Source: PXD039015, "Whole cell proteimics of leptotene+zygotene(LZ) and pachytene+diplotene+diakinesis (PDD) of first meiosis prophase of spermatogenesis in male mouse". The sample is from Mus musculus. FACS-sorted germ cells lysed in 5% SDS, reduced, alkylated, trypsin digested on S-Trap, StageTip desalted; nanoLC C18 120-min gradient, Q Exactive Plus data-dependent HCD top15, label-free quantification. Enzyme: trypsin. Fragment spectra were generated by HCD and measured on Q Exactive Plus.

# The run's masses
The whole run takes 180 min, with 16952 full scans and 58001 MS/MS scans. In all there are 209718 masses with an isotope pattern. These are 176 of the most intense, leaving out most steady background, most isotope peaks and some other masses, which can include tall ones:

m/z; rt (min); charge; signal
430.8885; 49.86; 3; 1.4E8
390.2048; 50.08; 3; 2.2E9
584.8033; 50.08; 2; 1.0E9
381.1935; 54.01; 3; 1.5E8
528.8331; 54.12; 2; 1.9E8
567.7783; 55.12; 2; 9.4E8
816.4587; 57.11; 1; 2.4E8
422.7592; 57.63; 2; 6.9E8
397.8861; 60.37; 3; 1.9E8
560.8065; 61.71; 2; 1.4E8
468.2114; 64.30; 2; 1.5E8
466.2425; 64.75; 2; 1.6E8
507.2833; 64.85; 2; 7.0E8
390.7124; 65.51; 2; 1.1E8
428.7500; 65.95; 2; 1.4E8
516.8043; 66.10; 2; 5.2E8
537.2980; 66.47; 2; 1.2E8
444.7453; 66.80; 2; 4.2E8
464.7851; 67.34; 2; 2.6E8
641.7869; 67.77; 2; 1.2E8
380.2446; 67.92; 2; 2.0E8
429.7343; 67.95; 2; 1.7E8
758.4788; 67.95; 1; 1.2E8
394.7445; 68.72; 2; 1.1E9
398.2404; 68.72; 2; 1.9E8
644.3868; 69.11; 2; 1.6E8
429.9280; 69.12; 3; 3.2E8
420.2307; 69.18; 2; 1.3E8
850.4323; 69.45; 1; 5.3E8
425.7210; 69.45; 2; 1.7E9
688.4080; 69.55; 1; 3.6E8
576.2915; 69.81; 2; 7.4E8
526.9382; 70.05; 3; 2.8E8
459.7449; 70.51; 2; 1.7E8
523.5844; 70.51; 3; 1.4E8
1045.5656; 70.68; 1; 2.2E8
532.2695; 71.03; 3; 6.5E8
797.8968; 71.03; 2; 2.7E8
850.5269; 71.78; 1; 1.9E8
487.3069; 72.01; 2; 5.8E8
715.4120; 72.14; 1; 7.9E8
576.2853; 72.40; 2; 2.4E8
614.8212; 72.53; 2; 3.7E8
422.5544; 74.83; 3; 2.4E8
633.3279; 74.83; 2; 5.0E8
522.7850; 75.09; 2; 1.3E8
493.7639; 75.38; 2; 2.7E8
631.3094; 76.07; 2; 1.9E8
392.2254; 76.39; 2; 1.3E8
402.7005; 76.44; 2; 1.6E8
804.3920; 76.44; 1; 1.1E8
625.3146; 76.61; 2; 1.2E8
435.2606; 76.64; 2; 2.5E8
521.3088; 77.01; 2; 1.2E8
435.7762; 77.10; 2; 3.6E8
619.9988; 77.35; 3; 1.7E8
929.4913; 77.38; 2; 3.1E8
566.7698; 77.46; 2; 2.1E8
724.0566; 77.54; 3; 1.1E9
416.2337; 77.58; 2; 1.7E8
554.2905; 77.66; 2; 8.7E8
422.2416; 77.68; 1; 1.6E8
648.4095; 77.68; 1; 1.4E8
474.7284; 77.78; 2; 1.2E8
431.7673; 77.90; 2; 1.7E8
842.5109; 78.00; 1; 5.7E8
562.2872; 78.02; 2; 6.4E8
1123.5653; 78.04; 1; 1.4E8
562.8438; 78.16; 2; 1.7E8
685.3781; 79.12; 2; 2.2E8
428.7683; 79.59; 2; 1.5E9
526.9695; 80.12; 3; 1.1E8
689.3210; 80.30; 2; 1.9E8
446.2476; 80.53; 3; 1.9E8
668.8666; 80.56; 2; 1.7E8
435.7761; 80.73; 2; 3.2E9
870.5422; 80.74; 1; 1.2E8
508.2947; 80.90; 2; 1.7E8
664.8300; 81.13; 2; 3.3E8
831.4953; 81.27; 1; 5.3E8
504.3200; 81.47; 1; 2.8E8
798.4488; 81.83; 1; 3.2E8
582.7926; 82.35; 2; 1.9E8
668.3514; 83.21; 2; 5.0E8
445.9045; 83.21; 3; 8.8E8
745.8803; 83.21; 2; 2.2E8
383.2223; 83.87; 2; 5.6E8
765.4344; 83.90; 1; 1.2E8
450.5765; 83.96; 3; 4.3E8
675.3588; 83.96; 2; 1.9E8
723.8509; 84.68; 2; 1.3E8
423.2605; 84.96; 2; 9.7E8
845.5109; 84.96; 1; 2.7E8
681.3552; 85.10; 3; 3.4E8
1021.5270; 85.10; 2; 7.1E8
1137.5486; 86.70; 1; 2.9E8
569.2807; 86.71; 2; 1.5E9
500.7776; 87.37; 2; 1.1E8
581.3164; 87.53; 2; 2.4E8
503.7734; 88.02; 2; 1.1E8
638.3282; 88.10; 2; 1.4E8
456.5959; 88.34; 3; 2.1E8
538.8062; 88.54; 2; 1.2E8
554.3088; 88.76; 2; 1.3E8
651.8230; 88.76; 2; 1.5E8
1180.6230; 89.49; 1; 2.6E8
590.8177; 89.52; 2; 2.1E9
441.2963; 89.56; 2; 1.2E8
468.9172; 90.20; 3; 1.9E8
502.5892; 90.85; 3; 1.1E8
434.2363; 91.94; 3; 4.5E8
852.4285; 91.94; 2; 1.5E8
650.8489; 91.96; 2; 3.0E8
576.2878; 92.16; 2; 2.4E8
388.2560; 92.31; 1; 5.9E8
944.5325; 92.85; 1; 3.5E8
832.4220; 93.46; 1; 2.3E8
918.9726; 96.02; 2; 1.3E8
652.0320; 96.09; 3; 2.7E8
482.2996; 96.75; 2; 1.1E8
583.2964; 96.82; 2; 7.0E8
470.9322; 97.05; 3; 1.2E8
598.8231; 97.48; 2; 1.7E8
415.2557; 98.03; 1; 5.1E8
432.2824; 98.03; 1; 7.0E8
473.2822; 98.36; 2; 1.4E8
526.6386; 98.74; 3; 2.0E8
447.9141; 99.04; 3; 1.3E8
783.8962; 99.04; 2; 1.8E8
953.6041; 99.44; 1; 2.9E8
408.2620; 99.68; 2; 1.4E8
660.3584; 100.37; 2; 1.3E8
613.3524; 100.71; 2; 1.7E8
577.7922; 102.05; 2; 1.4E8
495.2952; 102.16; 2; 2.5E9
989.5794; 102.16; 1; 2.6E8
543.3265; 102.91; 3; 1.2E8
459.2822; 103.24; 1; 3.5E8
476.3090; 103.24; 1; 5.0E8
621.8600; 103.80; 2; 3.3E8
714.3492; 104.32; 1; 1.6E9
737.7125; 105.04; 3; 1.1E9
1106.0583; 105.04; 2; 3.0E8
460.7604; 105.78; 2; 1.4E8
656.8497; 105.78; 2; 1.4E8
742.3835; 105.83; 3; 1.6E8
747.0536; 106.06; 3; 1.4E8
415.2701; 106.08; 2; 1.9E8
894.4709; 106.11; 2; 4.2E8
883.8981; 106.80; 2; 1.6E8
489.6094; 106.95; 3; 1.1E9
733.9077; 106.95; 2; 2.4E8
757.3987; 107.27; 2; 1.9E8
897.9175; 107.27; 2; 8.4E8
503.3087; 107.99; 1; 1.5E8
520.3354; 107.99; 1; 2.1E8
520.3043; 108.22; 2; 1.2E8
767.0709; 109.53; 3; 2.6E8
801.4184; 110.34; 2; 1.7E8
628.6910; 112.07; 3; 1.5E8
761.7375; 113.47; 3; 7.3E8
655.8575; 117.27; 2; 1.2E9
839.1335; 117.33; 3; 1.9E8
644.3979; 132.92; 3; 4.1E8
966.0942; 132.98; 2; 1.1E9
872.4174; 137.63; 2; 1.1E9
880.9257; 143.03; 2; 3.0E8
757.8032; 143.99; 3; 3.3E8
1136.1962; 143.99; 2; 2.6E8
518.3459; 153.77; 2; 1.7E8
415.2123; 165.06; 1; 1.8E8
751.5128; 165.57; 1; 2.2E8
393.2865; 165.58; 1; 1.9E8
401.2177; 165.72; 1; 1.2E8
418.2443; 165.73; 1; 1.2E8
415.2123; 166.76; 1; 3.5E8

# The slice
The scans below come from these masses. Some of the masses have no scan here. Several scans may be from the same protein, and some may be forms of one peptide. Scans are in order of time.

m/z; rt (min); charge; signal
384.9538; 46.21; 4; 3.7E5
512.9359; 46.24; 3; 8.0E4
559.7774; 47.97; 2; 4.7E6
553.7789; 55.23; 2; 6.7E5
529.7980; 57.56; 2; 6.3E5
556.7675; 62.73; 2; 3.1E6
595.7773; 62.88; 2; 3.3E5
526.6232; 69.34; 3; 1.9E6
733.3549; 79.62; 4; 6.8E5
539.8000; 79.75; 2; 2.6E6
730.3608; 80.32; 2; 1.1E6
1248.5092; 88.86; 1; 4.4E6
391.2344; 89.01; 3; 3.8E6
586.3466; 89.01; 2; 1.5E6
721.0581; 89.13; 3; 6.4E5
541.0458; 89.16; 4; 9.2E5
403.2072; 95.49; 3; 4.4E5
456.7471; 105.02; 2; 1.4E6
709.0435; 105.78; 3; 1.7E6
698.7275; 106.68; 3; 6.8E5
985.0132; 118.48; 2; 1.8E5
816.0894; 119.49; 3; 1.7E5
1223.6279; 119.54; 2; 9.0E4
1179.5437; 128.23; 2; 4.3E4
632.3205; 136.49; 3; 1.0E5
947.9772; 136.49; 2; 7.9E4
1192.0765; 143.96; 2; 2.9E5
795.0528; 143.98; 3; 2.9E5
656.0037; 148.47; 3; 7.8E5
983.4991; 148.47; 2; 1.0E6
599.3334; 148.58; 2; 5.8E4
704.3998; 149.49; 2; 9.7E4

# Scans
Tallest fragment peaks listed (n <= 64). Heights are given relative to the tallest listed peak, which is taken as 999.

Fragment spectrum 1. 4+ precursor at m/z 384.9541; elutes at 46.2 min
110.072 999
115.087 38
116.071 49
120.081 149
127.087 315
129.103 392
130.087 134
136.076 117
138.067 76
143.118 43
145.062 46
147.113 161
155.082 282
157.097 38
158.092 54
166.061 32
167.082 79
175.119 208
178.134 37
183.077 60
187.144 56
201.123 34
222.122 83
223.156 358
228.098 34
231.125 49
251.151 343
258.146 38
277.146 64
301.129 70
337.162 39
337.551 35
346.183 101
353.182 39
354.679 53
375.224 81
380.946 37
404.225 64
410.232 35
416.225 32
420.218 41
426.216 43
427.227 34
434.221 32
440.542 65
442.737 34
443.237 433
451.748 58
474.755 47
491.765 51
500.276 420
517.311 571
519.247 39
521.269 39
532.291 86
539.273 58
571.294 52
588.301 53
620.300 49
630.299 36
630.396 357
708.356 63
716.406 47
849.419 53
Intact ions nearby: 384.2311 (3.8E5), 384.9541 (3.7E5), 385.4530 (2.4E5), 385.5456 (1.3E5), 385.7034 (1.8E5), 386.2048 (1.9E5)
Interpretation: VGSTENIKHQPGGGR
Probability correct: 0.99
Other possibilities: none
Source protein: Microtubule-associated protein 4 (Map4, P27546)
Assignments:
- 175.119: y1
- 346.183: y4
- 443.237: y5
- 222.122: y5++
- 571.294: y6
- 708.356: y7
- 354.679: y7++
- 532.291: y10++
- 157.097: b2
- 158.092: y1-NH3
- 588.301: y11-NH3++
- 539.273: b10-NH3++
- 129.103: a2
- 110.072: imm. H

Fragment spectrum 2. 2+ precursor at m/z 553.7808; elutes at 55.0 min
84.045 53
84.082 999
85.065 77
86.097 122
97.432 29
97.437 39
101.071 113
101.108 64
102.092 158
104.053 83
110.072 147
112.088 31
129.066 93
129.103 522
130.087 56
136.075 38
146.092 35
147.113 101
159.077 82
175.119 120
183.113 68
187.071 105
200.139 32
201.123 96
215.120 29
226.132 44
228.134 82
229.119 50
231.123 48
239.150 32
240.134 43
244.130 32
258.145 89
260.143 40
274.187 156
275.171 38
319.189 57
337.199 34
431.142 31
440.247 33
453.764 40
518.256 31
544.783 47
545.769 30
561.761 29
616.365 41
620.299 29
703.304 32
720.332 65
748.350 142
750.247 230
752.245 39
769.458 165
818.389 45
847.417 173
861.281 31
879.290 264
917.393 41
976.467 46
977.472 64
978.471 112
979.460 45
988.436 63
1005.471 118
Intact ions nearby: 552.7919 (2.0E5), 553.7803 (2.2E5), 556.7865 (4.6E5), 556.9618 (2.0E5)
Interpretation: KMVTEDEVR
Probability correct: 0.99
Other possibilities: none
Source protein: Large ribosomal subunit protein mL39 (Mrpl39, Q9JKF7)
Assignments:
- 175.119: y1
- 274.187: y2
- 518.256: y4
- 748.350: y6
- 847.417: y7
- 260.143: b2
- 101.108: a1
- 84.045: imm. E-H2O
- 84.082: imm. K-NH3
- 104.053: imm. M
- 112.088: imm. R-NH3

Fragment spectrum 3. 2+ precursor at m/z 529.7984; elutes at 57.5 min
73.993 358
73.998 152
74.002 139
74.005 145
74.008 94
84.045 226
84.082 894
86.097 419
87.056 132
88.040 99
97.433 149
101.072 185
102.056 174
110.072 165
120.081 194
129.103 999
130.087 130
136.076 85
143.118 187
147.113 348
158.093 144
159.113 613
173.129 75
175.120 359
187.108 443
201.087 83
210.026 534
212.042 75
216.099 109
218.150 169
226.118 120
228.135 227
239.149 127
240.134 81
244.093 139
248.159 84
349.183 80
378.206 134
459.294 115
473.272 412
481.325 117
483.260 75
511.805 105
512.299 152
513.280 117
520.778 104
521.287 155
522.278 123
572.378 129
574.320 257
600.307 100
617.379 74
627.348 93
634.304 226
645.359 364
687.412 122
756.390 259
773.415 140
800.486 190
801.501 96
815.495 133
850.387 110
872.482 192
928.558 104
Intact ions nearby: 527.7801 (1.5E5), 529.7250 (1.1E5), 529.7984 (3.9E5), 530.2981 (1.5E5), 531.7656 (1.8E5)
Interpretation: SVVQATPQTK
Probability correct: 0.99
Other possibilities: none
Source protein: MHC class II regulatory factor RFX1 (Rfx1, P48377)
Assignments:
- 147.113: y1
- 248.159: y2
- 473.272: y4
- 574.320: y5
- 645.359: y6
- 773.415: y7
- 872.482: y8
- 187.108: b2
- 129.103: y1-H2O
- 130.087: y1-NH3
- 627.348: y6-H2O
- 756.390: y7-NH3
- 378.206: y7-H2O++
- 159.113: a2
- 521.287: parent-NH3++
- 84.045: imm. Q-NH3
- 84.082: imm. K-NH3
- 101.072: imm. Q

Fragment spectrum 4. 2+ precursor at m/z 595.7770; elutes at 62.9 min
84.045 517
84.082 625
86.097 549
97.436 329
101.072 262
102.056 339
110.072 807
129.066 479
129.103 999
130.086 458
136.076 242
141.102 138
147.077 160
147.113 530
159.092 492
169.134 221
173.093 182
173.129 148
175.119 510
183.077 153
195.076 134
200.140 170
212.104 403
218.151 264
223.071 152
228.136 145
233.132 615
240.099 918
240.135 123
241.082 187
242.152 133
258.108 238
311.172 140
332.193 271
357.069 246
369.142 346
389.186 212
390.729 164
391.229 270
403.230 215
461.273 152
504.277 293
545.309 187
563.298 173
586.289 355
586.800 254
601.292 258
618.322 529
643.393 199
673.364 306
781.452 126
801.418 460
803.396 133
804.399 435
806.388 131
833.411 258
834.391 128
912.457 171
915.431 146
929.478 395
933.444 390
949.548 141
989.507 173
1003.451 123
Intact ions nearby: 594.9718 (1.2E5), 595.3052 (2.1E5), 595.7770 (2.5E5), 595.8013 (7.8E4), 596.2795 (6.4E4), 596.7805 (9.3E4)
Interpretation: EQEWNTANAK
Probability correct: 0.99
Other possibilities: none
Source protein: RAB7A-interacting MON1-CCZ1 complex subunit 1 (Rimoc1, Q8BR90)
Assignments:
- 147.113: y1
- 218.151: y2
- 332.193: y3
- 403.230: y4
- 504.277: y5
- 618.322: y6
- 804.399: y7
- 933.444: y8
- 258.108: b2
- 129.103: y1-H2O
- 130.086: y1-NH3
- 200.140: y2-H2O
- 601.292: y6-NH3
- 915.431: y8-H2O
- 240.099: b2-H2O
- 241.082: b2-NH3
- 369.142: b3-H2O
- 102.056: a1
- 84.045: imm. E-H2O
- 84.082: imm. K-NH3
- 101.072: imm. Q
- 159.092: imm. W
Looks chimeric with: M(ox)LQQQEQLR, 2+, precursor 595.30. Ions: y1 175.119, b3 389.186, y4 545.309, y5 673.364, y6 801.418, y7 929.478

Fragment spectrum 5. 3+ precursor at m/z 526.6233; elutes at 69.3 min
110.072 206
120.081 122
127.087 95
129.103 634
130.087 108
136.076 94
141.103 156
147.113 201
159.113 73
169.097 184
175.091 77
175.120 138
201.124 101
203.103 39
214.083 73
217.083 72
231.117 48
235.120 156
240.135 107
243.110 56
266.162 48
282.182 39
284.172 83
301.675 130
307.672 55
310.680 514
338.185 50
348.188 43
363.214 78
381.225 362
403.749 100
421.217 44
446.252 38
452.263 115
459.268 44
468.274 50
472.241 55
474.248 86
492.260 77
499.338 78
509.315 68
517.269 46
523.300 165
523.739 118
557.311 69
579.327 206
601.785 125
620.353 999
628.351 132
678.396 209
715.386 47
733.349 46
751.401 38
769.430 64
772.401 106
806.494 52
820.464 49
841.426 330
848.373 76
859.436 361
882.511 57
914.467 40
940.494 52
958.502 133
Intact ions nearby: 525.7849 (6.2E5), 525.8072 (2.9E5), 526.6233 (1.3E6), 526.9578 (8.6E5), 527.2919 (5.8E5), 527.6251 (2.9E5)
Interpretation: KPMSLASGSVPAAPHK
Probability correct: 0.99
Other possibilities: none
Source protein: Microtubule-associated protein 4 (Map4, P27546)
Assignments:
- 147.113: y1
- 284.172: y2
- 381.225: y3
- 452.263: y4
- 523.300: y5
- 620.353: y6
- 310.680: y6++
- 557.311: b5
- 628.351: b6
- 715.386: b7
- 772.401: b8
- 859.436: b9
- 958.502: b10
- 129.103: y1-H2O
- 130.087: y1-NH3
- 266.162: y2-H2O
- 363.214: y3-H2O
- 841.426: b9-H2O
- 421.217: b9-H2O++
- 940.494: b10-H2O
- 141.103: PA-CO internal
- 169.097: PA internal
- 201.124: SL internal
- 235.120: PH internal
- 240.135: PAA internal
- 474.248: PAAPH internal
- 110.072: imm. H

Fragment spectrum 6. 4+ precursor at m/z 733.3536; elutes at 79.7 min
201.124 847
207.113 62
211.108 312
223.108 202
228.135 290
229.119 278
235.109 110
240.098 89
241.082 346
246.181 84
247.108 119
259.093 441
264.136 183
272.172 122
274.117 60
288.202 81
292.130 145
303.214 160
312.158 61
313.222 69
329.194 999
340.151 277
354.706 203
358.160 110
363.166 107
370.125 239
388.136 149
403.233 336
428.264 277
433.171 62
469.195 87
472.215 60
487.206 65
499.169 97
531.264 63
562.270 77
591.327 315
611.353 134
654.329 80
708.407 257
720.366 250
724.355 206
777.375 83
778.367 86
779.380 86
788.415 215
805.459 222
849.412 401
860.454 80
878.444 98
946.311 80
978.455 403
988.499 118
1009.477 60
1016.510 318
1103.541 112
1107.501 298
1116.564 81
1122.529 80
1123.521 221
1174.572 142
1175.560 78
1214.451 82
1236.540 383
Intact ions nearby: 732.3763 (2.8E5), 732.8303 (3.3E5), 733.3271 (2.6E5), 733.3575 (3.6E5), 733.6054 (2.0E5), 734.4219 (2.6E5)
Interpretation: Q(deam)EVAGTPHSGAEKDADVSEESPPPLPER
Probability correct: 0.35
Other possibilities: QEVAGTPHSGAEKDADVSEESPPPLPER isolated at M+1 (confidence 0.25)
The 1 Da shift has two readings: isotope or deamidation.
Source protein: Tyrosine-protein phosphatase non-receptor type 12 (Ptpn12, P35831), if the peptide is right
Assignments (first sequence):
- 611.353: y5
- 708.407: y6
- 354.706: y6++
- 805.459: y7
- 403.233: y7++
- 259.093: b2
- 358.160: b3
- 241.082: b2-H2O
- 340.151: b3-H2O
- 469.195: b5-NH3
- 228.135: VAG internal

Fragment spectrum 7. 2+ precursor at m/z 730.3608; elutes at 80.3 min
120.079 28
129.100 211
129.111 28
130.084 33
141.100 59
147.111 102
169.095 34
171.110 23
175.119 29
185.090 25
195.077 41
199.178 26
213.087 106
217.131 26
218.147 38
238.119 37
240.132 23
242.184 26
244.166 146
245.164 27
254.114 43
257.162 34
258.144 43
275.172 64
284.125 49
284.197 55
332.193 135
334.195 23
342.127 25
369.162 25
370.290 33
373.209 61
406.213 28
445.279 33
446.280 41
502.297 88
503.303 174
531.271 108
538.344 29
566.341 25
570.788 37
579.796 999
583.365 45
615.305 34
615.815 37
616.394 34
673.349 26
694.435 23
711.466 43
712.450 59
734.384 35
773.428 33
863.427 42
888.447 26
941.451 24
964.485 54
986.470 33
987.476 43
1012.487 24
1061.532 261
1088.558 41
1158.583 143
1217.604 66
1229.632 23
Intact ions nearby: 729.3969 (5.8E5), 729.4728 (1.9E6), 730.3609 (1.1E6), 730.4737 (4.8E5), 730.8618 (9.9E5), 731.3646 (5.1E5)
Interpretation: ETAPPTETNLGMAK
Probability correct: 0.95
Other possibilities: none
Source protein: Microtubule-associated protein 4 (Map4, P27546)
Assignments:
- 147.111: y1
- 218.147: y2
- 406.213: y4
- 734.384: y7
- 863.427: y8
- 964.485: y9
- 1061.532: y10
- 531.271: y10++
- 1158.583: y11
- 579.796: y11++
- 1229.632: y12
- 615.305: y12++
- 130.084: y1-NH3
- 570.788: y11-H2O++
- 213.087: b2-H2O
- 284.125: b3-H2O

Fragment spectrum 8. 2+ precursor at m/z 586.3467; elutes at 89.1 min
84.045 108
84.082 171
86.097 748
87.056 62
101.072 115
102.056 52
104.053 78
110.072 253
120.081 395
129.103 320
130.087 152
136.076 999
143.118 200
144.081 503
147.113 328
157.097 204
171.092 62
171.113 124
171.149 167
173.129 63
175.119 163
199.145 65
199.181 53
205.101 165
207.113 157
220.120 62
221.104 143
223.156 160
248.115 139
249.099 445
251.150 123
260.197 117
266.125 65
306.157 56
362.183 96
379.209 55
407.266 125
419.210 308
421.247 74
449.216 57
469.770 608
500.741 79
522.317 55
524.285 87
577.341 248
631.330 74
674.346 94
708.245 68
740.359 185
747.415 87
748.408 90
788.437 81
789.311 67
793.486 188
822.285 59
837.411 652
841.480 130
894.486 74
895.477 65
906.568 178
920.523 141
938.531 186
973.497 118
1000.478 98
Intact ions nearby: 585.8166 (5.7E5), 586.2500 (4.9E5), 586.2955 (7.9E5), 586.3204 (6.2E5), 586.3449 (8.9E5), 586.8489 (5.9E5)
Interpretation: QHLSSIVFIK
Probability correct: 0.99
Other possibilities: none
Source protein: Eukaryotic translation elongation factor 1 epsilon-1 (Eef1e1, Q9D1M4)
Assignments:
- 147.113: y1
- 260.197: y2
- 407.266: y3
- 793.486: y7
- 906.568: y8
- 522.317: y9++
- 266.125: b2
- 379.209: b3
- 129.103: y1-H2O
- 130.087: y1-NH3
- 248.115: b2-H2O
- 249.099: b2-NH3
- 362.183: b3-NH3
- 449.216: b4-NH3
- 747.415: b7-H2O
- 894.486: b8-H2O
- 895.477: b8-NH3
- 101.072: a1
- 577.341: parent-H2O++
- 84.045: imm. Q-NH3
- 84.082: imm. K-NH3
- 86.097: imm. L/I
- 110.072: imm. H
- 120.081: imm. F

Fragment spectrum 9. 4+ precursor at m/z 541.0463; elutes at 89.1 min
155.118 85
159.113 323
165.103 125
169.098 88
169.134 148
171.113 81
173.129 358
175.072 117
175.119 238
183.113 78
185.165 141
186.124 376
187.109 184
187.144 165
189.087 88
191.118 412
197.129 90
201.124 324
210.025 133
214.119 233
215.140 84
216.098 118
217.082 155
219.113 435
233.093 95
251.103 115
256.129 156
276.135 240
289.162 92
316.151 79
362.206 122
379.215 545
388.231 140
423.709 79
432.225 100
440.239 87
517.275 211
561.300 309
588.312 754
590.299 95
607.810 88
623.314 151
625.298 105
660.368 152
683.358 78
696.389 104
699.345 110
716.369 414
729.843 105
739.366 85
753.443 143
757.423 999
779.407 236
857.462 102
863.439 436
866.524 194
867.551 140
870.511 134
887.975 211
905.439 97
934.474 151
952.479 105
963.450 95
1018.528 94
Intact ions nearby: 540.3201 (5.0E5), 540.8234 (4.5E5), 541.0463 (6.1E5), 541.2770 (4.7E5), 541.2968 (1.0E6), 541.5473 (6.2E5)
Interpretation: ISSVSEVMKDSKLPVAQSQK
Probability correct: 0.90
Other possibilities: none
Source protein: MICOS complex subunit Mic60 (Immt, Q8CAQ8)
Assignments:
- 362.206: y3
- 561.300: y5
- 660.368: y6
- 757.423: y7
- 379.215: y7++
- 870.511: y8
- 887.975: y16++
- 683.358: y19+++
- 201.124: b2
- 183.113: b2-H2O
- 173.129: a2
- 316.151: VSE internal
Looks chimeric with: FAFQAEVNR, 2+, precursor 541.28. Ions: y1 175.119, b2 219.113, y2 289.162, y3 388.231, y4 517.275, y5 588.312, y6 716.369, y7 863.439, y8 934.474

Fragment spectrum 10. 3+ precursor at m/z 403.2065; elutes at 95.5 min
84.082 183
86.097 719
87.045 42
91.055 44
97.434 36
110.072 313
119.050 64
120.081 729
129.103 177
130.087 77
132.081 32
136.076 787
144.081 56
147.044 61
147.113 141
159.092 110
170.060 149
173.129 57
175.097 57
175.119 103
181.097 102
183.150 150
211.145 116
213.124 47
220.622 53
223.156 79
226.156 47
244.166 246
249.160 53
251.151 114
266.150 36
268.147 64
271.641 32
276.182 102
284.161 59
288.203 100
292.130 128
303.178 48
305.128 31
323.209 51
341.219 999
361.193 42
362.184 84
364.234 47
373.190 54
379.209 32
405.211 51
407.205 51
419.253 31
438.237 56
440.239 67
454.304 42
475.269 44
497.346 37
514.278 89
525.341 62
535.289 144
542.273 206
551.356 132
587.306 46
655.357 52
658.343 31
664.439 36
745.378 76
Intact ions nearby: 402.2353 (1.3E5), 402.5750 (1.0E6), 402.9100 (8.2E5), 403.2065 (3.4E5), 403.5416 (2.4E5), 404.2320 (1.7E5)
Interpretation: WYLSAFHAGR
Probability correct: 0.99
Other possibilities: none
Source protein: Oxysterol-binding protein-related protein 9 (Osbpl9, A2A8Z1)
Assignments:
- 175.119: y1
- 303.178: y3
- 440.239: y4
- 220.622: y4++
- 587.306: y5
- 658.343: y6
- 745.378: y7
- 373.190: y7++
- 86.097: imm. L/I
- 110.072: imm. H
- 120.081: imm. F
- 136.076: imm. Y
- 159.092: imm. W

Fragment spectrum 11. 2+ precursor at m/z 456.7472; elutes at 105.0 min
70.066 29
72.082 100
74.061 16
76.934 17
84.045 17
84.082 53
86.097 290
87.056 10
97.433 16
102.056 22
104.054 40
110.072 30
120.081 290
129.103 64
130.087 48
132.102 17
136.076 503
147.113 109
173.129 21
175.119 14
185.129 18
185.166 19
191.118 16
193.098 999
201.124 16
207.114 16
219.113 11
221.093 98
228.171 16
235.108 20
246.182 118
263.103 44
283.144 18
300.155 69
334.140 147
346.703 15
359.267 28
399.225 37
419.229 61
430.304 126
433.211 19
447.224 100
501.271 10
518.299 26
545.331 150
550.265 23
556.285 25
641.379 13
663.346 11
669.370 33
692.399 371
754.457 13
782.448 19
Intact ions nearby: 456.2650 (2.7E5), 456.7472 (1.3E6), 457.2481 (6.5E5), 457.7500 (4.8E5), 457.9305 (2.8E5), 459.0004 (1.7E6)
Interpretation: GYFDALVK
Probability correct: 0.99
Other possibilities: none
Source protein: BAR/IMD domain-containing adapter protein 2 (Baiap2, Q8BKX1)
Assignments:
- 147.113: y1
- 246.182: y2
- 359.267: y3
- 430.304: y4
- 545.331: y5
- 692.399: y6
- 346.703: y6++
- 221.093: b2
- 129.103: y1-H2O
- 130.087: y1-NH3
- 228.171: y2-H2O
- 419.229: y7-H2O++
- 193.098: a2
- 185.129: AL internal
- 235.108: FD-CO internal
- 263.103: FD internal
- 300.155: DAL internal
- 334.140: FDA internal
- 399.225: DALV internal
- 447.224: FDAL internal
- 72.082: imm. V
- 84.082: imm. K-NH3
- 86.097: imm. L/I
- 120.081: imm. F
- 136.076: imm. Y

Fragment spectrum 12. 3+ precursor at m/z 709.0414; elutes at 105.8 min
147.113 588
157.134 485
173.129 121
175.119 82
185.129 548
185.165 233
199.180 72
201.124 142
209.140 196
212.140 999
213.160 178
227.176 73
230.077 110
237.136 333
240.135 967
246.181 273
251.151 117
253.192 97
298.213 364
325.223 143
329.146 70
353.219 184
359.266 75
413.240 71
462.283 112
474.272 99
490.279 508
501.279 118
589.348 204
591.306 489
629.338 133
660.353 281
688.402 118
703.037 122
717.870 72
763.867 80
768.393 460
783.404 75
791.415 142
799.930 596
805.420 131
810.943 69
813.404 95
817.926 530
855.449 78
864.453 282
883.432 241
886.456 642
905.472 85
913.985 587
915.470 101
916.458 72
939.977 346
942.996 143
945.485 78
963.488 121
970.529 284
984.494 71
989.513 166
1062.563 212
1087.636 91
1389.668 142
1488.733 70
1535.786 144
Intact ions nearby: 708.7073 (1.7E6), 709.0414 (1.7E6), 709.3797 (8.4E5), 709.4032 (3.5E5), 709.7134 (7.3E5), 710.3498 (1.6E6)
Interpretation: REQIPAGTMLLAVEDPQTR
Probability correct: 0.55
Other possibilities: none
Source protein: L-fucose kinase (Fcsk, Q7TMC8), if the peptide is right
Assignments:
- 175.119: y1
- 501.279: y4
- 915.470: y8
- 984.494: b9
- 791.415: y15-NH3++
- 916.458: b17-H2O++
- 703.037: parent-H2O+++

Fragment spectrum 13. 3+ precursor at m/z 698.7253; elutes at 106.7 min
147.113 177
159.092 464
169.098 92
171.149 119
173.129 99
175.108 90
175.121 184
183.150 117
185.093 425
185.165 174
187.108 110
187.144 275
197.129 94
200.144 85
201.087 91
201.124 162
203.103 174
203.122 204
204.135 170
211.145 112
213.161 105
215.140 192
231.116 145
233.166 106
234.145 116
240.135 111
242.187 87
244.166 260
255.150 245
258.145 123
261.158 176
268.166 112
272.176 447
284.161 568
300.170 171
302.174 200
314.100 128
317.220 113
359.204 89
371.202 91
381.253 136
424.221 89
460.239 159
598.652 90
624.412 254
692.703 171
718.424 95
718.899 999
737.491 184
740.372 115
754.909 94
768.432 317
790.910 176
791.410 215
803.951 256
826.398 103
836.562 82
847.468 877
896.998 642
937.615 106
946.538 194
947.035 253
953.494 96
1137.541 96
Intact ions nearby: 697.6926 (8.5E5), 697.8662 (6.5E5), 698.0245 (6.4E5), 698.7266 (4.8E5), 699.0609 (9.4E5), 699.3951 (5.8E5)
Interpretation: TTVVSAVPVMPRPPMASVVR
Probability correct: 0.90
Other possibilities: none
Source protein: Splicing factor 3A subunit 1 (Sf3a1, Q8K4Z5)
Assignments:
- 175.121: y1
- 718.899: y13++
- 768.432: y14++
- 803.951: y15++
- 847.468: y16++
- 896.998: y17++
- 946.538: y18++
- 203.103: b2
- 302.174: b3
- 185.093: b2-H2O
- 284.161: b3-H2O
- 175.108: a2
- 240.135: VSA-H2O internal
- 258.145: VSA internal
- 268.166: AVP internal
- 947.035: y18++ isotope
Looks chimeric with: DSEQTVIPAVIPK, 2+, precursor 698.89. Ions: y1 147.113, y2 244.166, y6 624.412, y7 737.491, y8 836.562, y9 937.615

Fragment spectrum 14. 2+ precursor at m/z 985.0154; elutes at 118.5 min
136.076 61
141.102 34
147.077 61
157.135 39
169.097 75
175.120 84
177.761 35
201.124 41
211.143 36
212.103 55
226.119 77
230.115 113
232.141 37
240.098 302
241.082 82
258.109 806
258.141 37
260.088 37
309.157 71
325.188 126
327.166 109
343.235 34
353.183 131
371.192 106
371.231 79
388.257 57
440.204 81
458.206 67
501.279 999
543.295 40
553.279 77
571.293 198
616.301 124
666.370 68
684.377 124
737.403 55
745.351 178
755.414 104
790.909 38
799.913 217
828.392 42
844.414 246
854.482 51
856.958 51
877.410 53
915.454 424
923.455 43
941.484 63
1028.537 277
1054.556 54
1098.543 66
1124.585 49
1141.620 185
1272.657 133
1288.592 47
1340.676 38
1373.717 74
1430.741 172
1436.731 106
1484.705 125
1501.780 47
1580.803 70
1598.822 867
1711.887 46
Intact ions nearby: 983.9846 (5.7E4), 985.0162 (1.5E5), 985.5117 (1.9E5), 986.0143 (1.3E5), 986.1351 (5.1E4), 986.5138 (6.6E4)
Interpretation: EQIPAGTMLLAVEDPQTR
Probability correct: 0.99
Other possibilities: none
Source protein: L-fucose kinase (Fcsk, Q7TMC8)
Assignments:
- 175.120: y1
- 501.279: y4
- 616.301: y5
- 745.351: y6
- 844.414: y7
- 915.454: y8
- 1028.537: y9
- 1141.620: y10
- 1272.657: y11
- 1373.717: y12
- 1430.741: y13
- 1501.780: y14
- 1598.822: y15
- 799.913: y15++
- 1711.887: y16
- 258.109: b2
- 371.192: b3
- 828.392: b8
- 941.484: b9
- 1054.556: b10
- 1124.585: y10-NH3
- 1580.803: y15-H2O
- 790.909: y15-H2O++
- 240.098: b2-H2O
- 241.082: b2-NH3
- 353.183: b3-H2O
- 923.455: b9-H2O
- 230.115: a2
- 141.102: PA-CO internal
- 169.097: PA internal
- 211.143: IP internal
- 226.119: PQ internal
- 309.157: PQT-H2O internal
- 327.166: PQT internal
- 458.206: PAGTM internal
- 571.293: PAGTML internal

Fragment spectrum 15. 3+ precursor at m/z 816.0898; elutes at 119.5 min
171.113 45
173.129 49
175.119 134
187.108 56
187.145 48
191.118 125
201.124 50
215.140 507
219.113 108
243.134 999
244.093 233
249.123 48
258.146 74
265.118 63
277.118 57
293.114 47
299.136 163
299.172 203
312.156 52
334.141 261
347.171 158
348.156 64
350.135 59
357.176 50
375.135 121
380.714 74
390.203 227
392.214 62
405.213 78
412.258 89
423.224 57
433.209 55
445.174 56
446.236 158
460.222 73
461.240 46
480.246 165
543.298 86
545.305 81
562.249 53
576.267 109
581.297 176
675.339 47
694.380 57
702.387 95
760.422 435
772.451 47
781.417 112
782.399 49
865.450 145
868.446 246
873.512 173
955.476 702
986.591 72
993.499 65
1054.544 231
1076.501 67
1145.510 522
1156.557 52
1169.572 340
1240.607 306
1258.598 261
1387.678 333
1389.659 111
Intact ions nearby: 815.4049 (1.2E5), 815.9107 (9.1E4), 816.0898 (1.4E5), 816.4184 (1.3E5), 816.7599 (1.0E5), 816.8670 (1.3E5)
Interpretation: AVQLMQQMANSNGSILPSALSASK
Probability correct: 0.90
Other possibilities: none
Source protein: BAR/IMD domain-containing adapter protein 2 (Baiap2, Q8BKX1)
Assignments:
- 392.214: y4
- 760.422: y8
- 380.714: y8++
- 873.512: y9
- 986.591: y10
- 171.113: b2
- 299.172: b3
- 412.258: b4
- 543.298: b5

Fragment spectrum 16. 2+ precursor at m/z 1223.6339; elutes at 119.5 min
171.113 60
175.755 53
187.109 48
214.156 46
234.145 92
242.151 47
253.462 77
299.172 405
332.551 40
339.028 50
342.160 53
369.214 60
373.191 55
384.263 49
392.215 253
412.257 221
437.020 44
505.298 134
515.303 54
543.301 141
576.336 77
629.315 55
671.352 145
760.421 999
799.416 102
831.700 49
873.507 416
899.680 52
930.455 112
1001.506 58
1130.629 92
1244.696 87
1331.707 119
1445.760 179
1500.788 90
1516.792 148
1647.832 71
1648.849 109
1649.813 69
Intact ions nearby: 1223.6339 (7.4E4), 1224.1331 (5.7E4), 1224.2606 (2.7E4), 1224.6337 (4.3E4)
Same neutral mass as scan 15, in a different charge state and at about the same time. The peaks in common include that scan's b2, b3, b4, b5, y4, y8 and y9.
Interpretation: AVQLMQQMANSNGSILPSALSASK
Probability correct: 0.99
Other possibilities: none
Source protein: BAR/IMD domain-containing adapter protein 2 (Baiap2, Q8BKX1)
Assignments:
- 234.145: y2
- 392.215: y4
- 505.298: y5
- 576.336: y6
- 760.421: y8
- 873.507: y9
- 1244.696: y13
- 1331.707: y14
- 1445.760: y15
- 1516.792: y16
- 1647.832: y17
- 171.113: b2
- 299.172: b3
- 412.257: b4
- 543.301: b5
- 671.352: b6
- 799.416: b7
- 930.455: b8
- 384.263: a4
- 515.303: a5
- 214.156: QL-CO internal
- 242.151: QL internal
- 369.214: LPSA internal
- 373.191: QLM internal
- 1648.849: y17 isotope

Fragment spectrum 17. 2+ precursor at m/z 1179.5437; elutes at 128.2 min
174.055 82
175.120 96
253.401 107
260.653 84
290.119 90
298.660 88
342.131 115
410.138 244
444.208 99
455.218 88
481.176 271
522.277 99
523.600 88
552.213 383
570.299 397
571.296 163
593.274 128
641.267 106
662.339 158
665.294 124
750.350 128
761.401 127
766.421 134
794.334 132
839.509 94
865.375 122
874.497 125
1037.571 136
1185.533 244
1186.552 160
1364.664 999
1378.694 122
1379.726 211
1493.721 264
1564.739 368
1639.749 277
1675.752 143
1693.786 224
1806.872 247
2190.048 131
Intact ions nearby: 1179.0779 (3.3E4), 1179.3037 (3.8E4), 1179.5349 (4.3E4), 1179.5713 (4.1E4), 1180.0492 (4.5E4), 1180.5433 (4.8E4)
Interpretation: DFM(ox)AALEAEPYDDIVGETVEK
Probability correct: 0.99
Other possibilities: none
Source protein: Microtubule-associated protein 4 (Map4, P27546)
Assignments:
- 662.339: y6
- 761.401: y7
- 874.497: y8
- 1364.664: y12
- 1493.721: y13
- 1564.739: y14
- 1693.786: y15
- 1806.872: y16
- 410.138: b3
- 481.176: b4
- 552.213: b5
- 665.294: b6
- 794.334: b7
- 865.375: b8
- 1675.752: y15-H2O
- 290.119: M(ox)AA internal

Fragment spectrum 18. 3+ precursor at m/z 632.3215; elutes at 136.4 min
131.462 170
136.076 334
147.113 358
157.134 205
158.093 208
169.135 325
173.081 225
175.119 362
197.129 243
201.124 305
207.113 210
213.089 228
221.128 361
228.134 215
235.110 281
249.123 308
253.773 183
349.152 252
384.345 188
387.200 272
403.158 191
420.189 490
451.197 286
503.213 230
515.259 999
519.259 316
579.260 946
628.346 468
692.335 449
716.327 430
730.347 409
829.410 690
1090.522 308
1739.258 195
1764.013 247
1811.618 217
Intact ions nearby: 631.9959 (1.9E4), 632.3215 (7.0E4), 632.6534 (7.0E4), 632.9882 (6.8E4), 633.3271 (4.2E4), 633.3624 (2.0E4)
Interpretation: IPEEFNVFNLIQEM(ox)R
Probability correct: 0.99
Other possibilities: none
Source protein: Tyrosine-protein phosphatase non-receptor type 12 (Ptpn12, P35831)
Assignments:
- 175.119: y1
- 451.197: y3
- 579.260: y4
- 692.335: y5
- 519.259: y12+++
- 730.347: b6
- 829.410: b7
- 1090.522: b9
- 158.093: y1-NH3
- 387.200: y3-CH4SO
- 515.259: y4-CH4SO
- 628.346: y5-CH4SO
- 503.213: PEEF internal
- 716.327: PEEFNV internal

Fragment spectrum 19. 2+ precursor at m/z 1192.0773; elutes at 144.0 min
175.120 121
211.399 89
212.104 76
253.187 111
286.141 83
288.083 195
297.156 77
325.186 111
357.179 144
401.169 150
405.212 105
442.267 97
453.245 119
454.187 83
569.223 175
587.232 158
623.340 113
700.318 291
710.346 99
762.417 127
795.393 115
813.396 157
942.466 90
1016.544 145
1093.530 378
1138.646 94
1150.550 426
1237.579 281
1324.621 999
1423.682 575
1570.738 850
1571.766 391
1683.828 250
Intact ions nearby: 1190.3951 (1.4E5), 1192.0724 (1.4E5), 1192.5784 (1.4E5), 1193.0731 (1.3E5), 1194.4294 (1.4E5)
Interpretation: DDGLADLLFVSSGPTNASAFTER
Probability correct: 0.99
Other possibilities: none
Source protein: Microtubule-associated protein 4 (Map4, P27546)
Assignments:
- 175.120: y1
- 405.212: y3
- 710.346: y6
- 1093.530: y10
- 1150.550: y11
- 1237.579: y12
- 1324.621: y13
- 1423.682: y14
- 1570.738: y15
- 1683.828: y16
- 288.083: b3
- 401.169: b4
- 587.232: b6
- 700.318: b7
- 813.396: b8
- 454.187: b5-H2O
- 569.223: b6-H2O
- 795.393: b8-H2O
- 942.466: b9-H2O
- 286.141: DGL internal
- 357.179: DGLA internal

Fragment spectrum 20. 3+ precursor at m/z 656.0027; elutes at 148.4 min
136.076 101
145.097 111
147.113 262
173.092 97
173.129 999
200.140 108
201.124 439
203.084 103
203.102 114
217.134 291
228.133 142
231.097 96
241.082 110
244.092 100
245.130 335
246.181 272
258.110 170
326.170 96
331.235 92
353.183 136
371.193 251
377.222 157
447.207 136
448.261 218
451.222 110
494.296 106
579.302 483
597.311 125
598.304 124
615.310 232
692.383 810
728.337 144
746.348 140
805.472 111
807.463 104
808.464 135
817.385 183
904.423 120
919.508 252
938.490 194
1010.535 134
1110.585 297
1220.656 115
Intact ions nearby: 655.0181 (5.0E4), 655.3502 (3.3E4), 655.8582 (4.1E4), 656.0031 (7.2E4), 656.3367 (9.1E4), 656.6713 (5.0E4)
Interpretation: QELPFMATENIIMAMVK
Probability correct: 0.99
Other possibilities: none
Source protein: Adenylosuccinate lyase (Adsl, P54822)
Assignments:
- 147.113: y1
- 246.181: y2
- 377.222: y3
- 448.261: y4
- 579.302: y5
- 692.383: y6
- 805.472: y7
- 919.508: y8
- 1220.656: y11
- 258.110: b2
- 371.193: b3
- 615.310: b5
- 746.348: b6
- 817.385: b7
- 241.082: b2-NH3
- 353.183: b3-H2O
- 451.222: b4-NH3
- 597.311: b5-H2O
- 728.337: b6-H2O
- 145.097: AT-CO internal
- 173.092: AT internal
- 200.140: NI-CO internal
- 203.084: MA internal
- 203.102: TE-CO internal
- 217.134: PF-CO internal
- 228.133: NI internal
- 231.097: TE internal
- 244.092: EN internal
- 245.130: PF internal
- 447.207: PFMA internal

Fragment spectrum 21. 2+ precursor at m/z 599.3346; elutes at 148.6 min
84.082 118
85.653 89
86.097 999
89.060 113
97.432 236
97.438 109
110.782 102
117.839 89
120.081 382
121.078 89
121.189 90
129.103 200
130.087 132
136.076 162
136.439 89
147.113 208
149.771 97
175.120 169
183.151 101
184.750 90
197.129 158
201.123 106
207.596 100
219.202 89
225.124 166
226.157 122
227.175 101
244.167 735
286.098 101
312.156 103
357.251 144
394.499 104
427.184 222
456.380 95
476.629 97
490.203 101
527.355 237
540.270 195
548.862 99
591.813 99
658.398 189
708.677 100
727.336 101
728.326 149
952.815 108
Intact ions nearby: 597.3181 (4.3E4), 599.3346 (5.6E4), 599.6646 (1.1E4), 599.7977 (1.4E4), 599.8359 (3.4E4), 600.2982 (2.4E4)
Interpretation: (pyro)-QISDLMGLIPK
Probability correct: 0.99
Other possibilities: none
Source protein: E3 ubiquitin-protein ligase UBR5 (Ubr5, Q80TP3)
Assignments:
- 147.113: y1
- 244.167: y2
- 357.251: y3
- 527.355: y5
- 658.398: y6
- 225.124: b2
- 312.156: b3
- 427.184: b4
- 540.270: b5
- 728.326: b7
- 129.103: y1-H2O
- 130.087: y1-NH3
- 226.157: y2-H2O
- 197.129: a2
- 201.123: IS internal
- 227.175: LI internal
- 84.082: imm. K-NH3
- 86.097: imm. L/I

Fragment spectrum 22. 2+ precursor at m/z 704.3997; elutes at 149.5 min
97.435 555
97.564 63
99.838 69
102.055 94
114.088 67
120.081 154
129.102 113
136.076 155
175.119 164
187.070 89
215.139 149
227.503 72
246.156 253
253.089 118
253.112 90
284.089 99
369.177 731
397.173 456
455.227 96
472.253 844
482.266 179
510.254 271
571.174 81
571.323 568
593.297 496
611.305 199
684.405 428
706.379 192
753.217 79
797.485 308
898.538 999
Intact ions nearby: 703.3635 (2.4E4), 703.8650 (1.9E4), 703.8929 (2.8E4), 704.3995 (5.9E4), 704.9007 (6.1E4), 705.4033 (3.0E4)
Interpretation: EGD(-h2o)LITLLVPEAR
Probability correct: 0.75
Other possibilities: E(-h2o)GDLITLLVPEAR (confidence 0.10)
These differ only in where the modification sits.
Source protein: BAR/IMD domain-containing adapter protein 2 (Baiap2, Q8BKX1)
Assignments (first sequence):
- 175.119: y1
- 246.156: y2
- 472.253: y4
- 571.323: y5
- 684.405: y6
- 797.485: y7
- 898.538: y8
- 187.070: b2
- 284.089: b3
- 397.173: b4
- 510.254: b5
- 611.305: b6
- 455.227: y4-NH3
- 593.297: b6-H2O
- 706.379: b7-H2O
- 102.055: a1
- 369.177: a4
- 215.139: IT internal

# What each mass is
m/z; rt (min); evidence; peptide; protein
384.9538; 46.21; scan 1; VGSTENIKHQPGGGR; Map4
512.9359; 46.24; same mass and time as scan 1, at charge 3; VGSTENIKHQPGGGR; Map4
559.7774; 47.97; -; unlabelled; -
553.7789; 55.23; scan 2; KMVTEDEVR; Mrpl39
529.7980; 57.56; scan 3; SVVQATPQTK; Rfx1
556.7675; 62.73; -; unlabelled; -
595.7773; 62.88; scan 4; EQEWNTANAK; Rimoc1
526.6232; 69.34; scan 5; KPMSLASGSVPAAPHK; Map4
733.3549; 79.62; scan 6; Q(deam)EVAGTPHSGAEKDADVSEESPPPLPER (only a guess); Ptpn12, if the peptide is right
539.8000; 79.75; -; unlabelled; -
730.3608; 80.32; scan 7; ETAPPTETNLGMAK; Map4
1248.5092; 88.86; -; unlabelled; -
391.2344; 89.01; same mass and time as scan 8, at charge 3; QHLSSIVFIK; Eef1e1
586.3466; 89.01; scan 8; QHLSSIVFIK; Eef1e1
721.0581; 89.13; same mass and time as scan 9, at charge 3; ISSVSEVMKDSKLPVAQSQK; Immt
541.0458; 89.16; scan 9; ISSVSEVMKDSKLPVAQSQK; Immt
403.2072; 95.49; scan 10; WYLSAFHAGR; Osbpl9
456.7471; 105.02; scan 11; GYFDALVK; Baiap2
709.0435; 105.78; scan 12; REQIPAGTMLLAVEDPQTR (uncertain); Fcsk, if the peptide is right
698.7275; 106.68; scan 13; TTVVSAVPVMPRPPMASVVR; Sf3a1
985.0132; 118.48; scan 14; EQIPAGTMLLAVEDPQTR; Fcsk
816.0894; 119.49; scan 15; AVQLMQQMANSNGSILPSALSASK; Baiap2
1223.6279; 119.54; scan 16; AVQLMQQMANSNGSILPSALSASK; Baiap2
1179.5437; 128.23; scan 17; DFM(ox)AALEAEPYDDIVGETVEK; Map4
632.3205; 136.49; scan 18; IPEEFNVFNLIQEM(ox)R; Ptpn12
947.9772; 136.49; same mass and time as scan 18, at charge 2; IPEEFNVFNLIQEM(ox)R; Ptpn12
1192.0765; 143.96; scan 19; DDGLADLLFVSSGPTNASAFTER; Map4
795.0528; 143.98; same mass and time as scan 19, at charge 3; DDGLADLLFVSSGPTNASAFTER; Map4
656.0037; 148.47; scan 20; QELPFMATENIIMAMVK; Adsl
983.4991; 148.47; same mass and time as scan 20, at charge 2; QELPFMATENIIMAMVK; Adsl
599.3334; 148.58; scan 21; (pyro)-QISDLMGLIPK; Ubr5
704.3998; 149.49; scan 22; EGD(-h2o)LITLLVPEAR (site uncertain); Baiap2

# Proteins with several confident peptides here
- Scans 1, 5, 7, 17 and 19: 5 peptides of Microtubule-associated protein 4 (Map4, P27546). These scans cover residues 24-44, 146-168, 459-472, 710-725 and 912-926 of its 1125 residues.
- Scans 11, 15, 16 and 22: 3 peptides of BAR/IMD domain-containing adapter protein 2 (Baiap2, Q8BKX1). These scans cover residues 51-58, 240-263 and 399-411 of its 535 residues.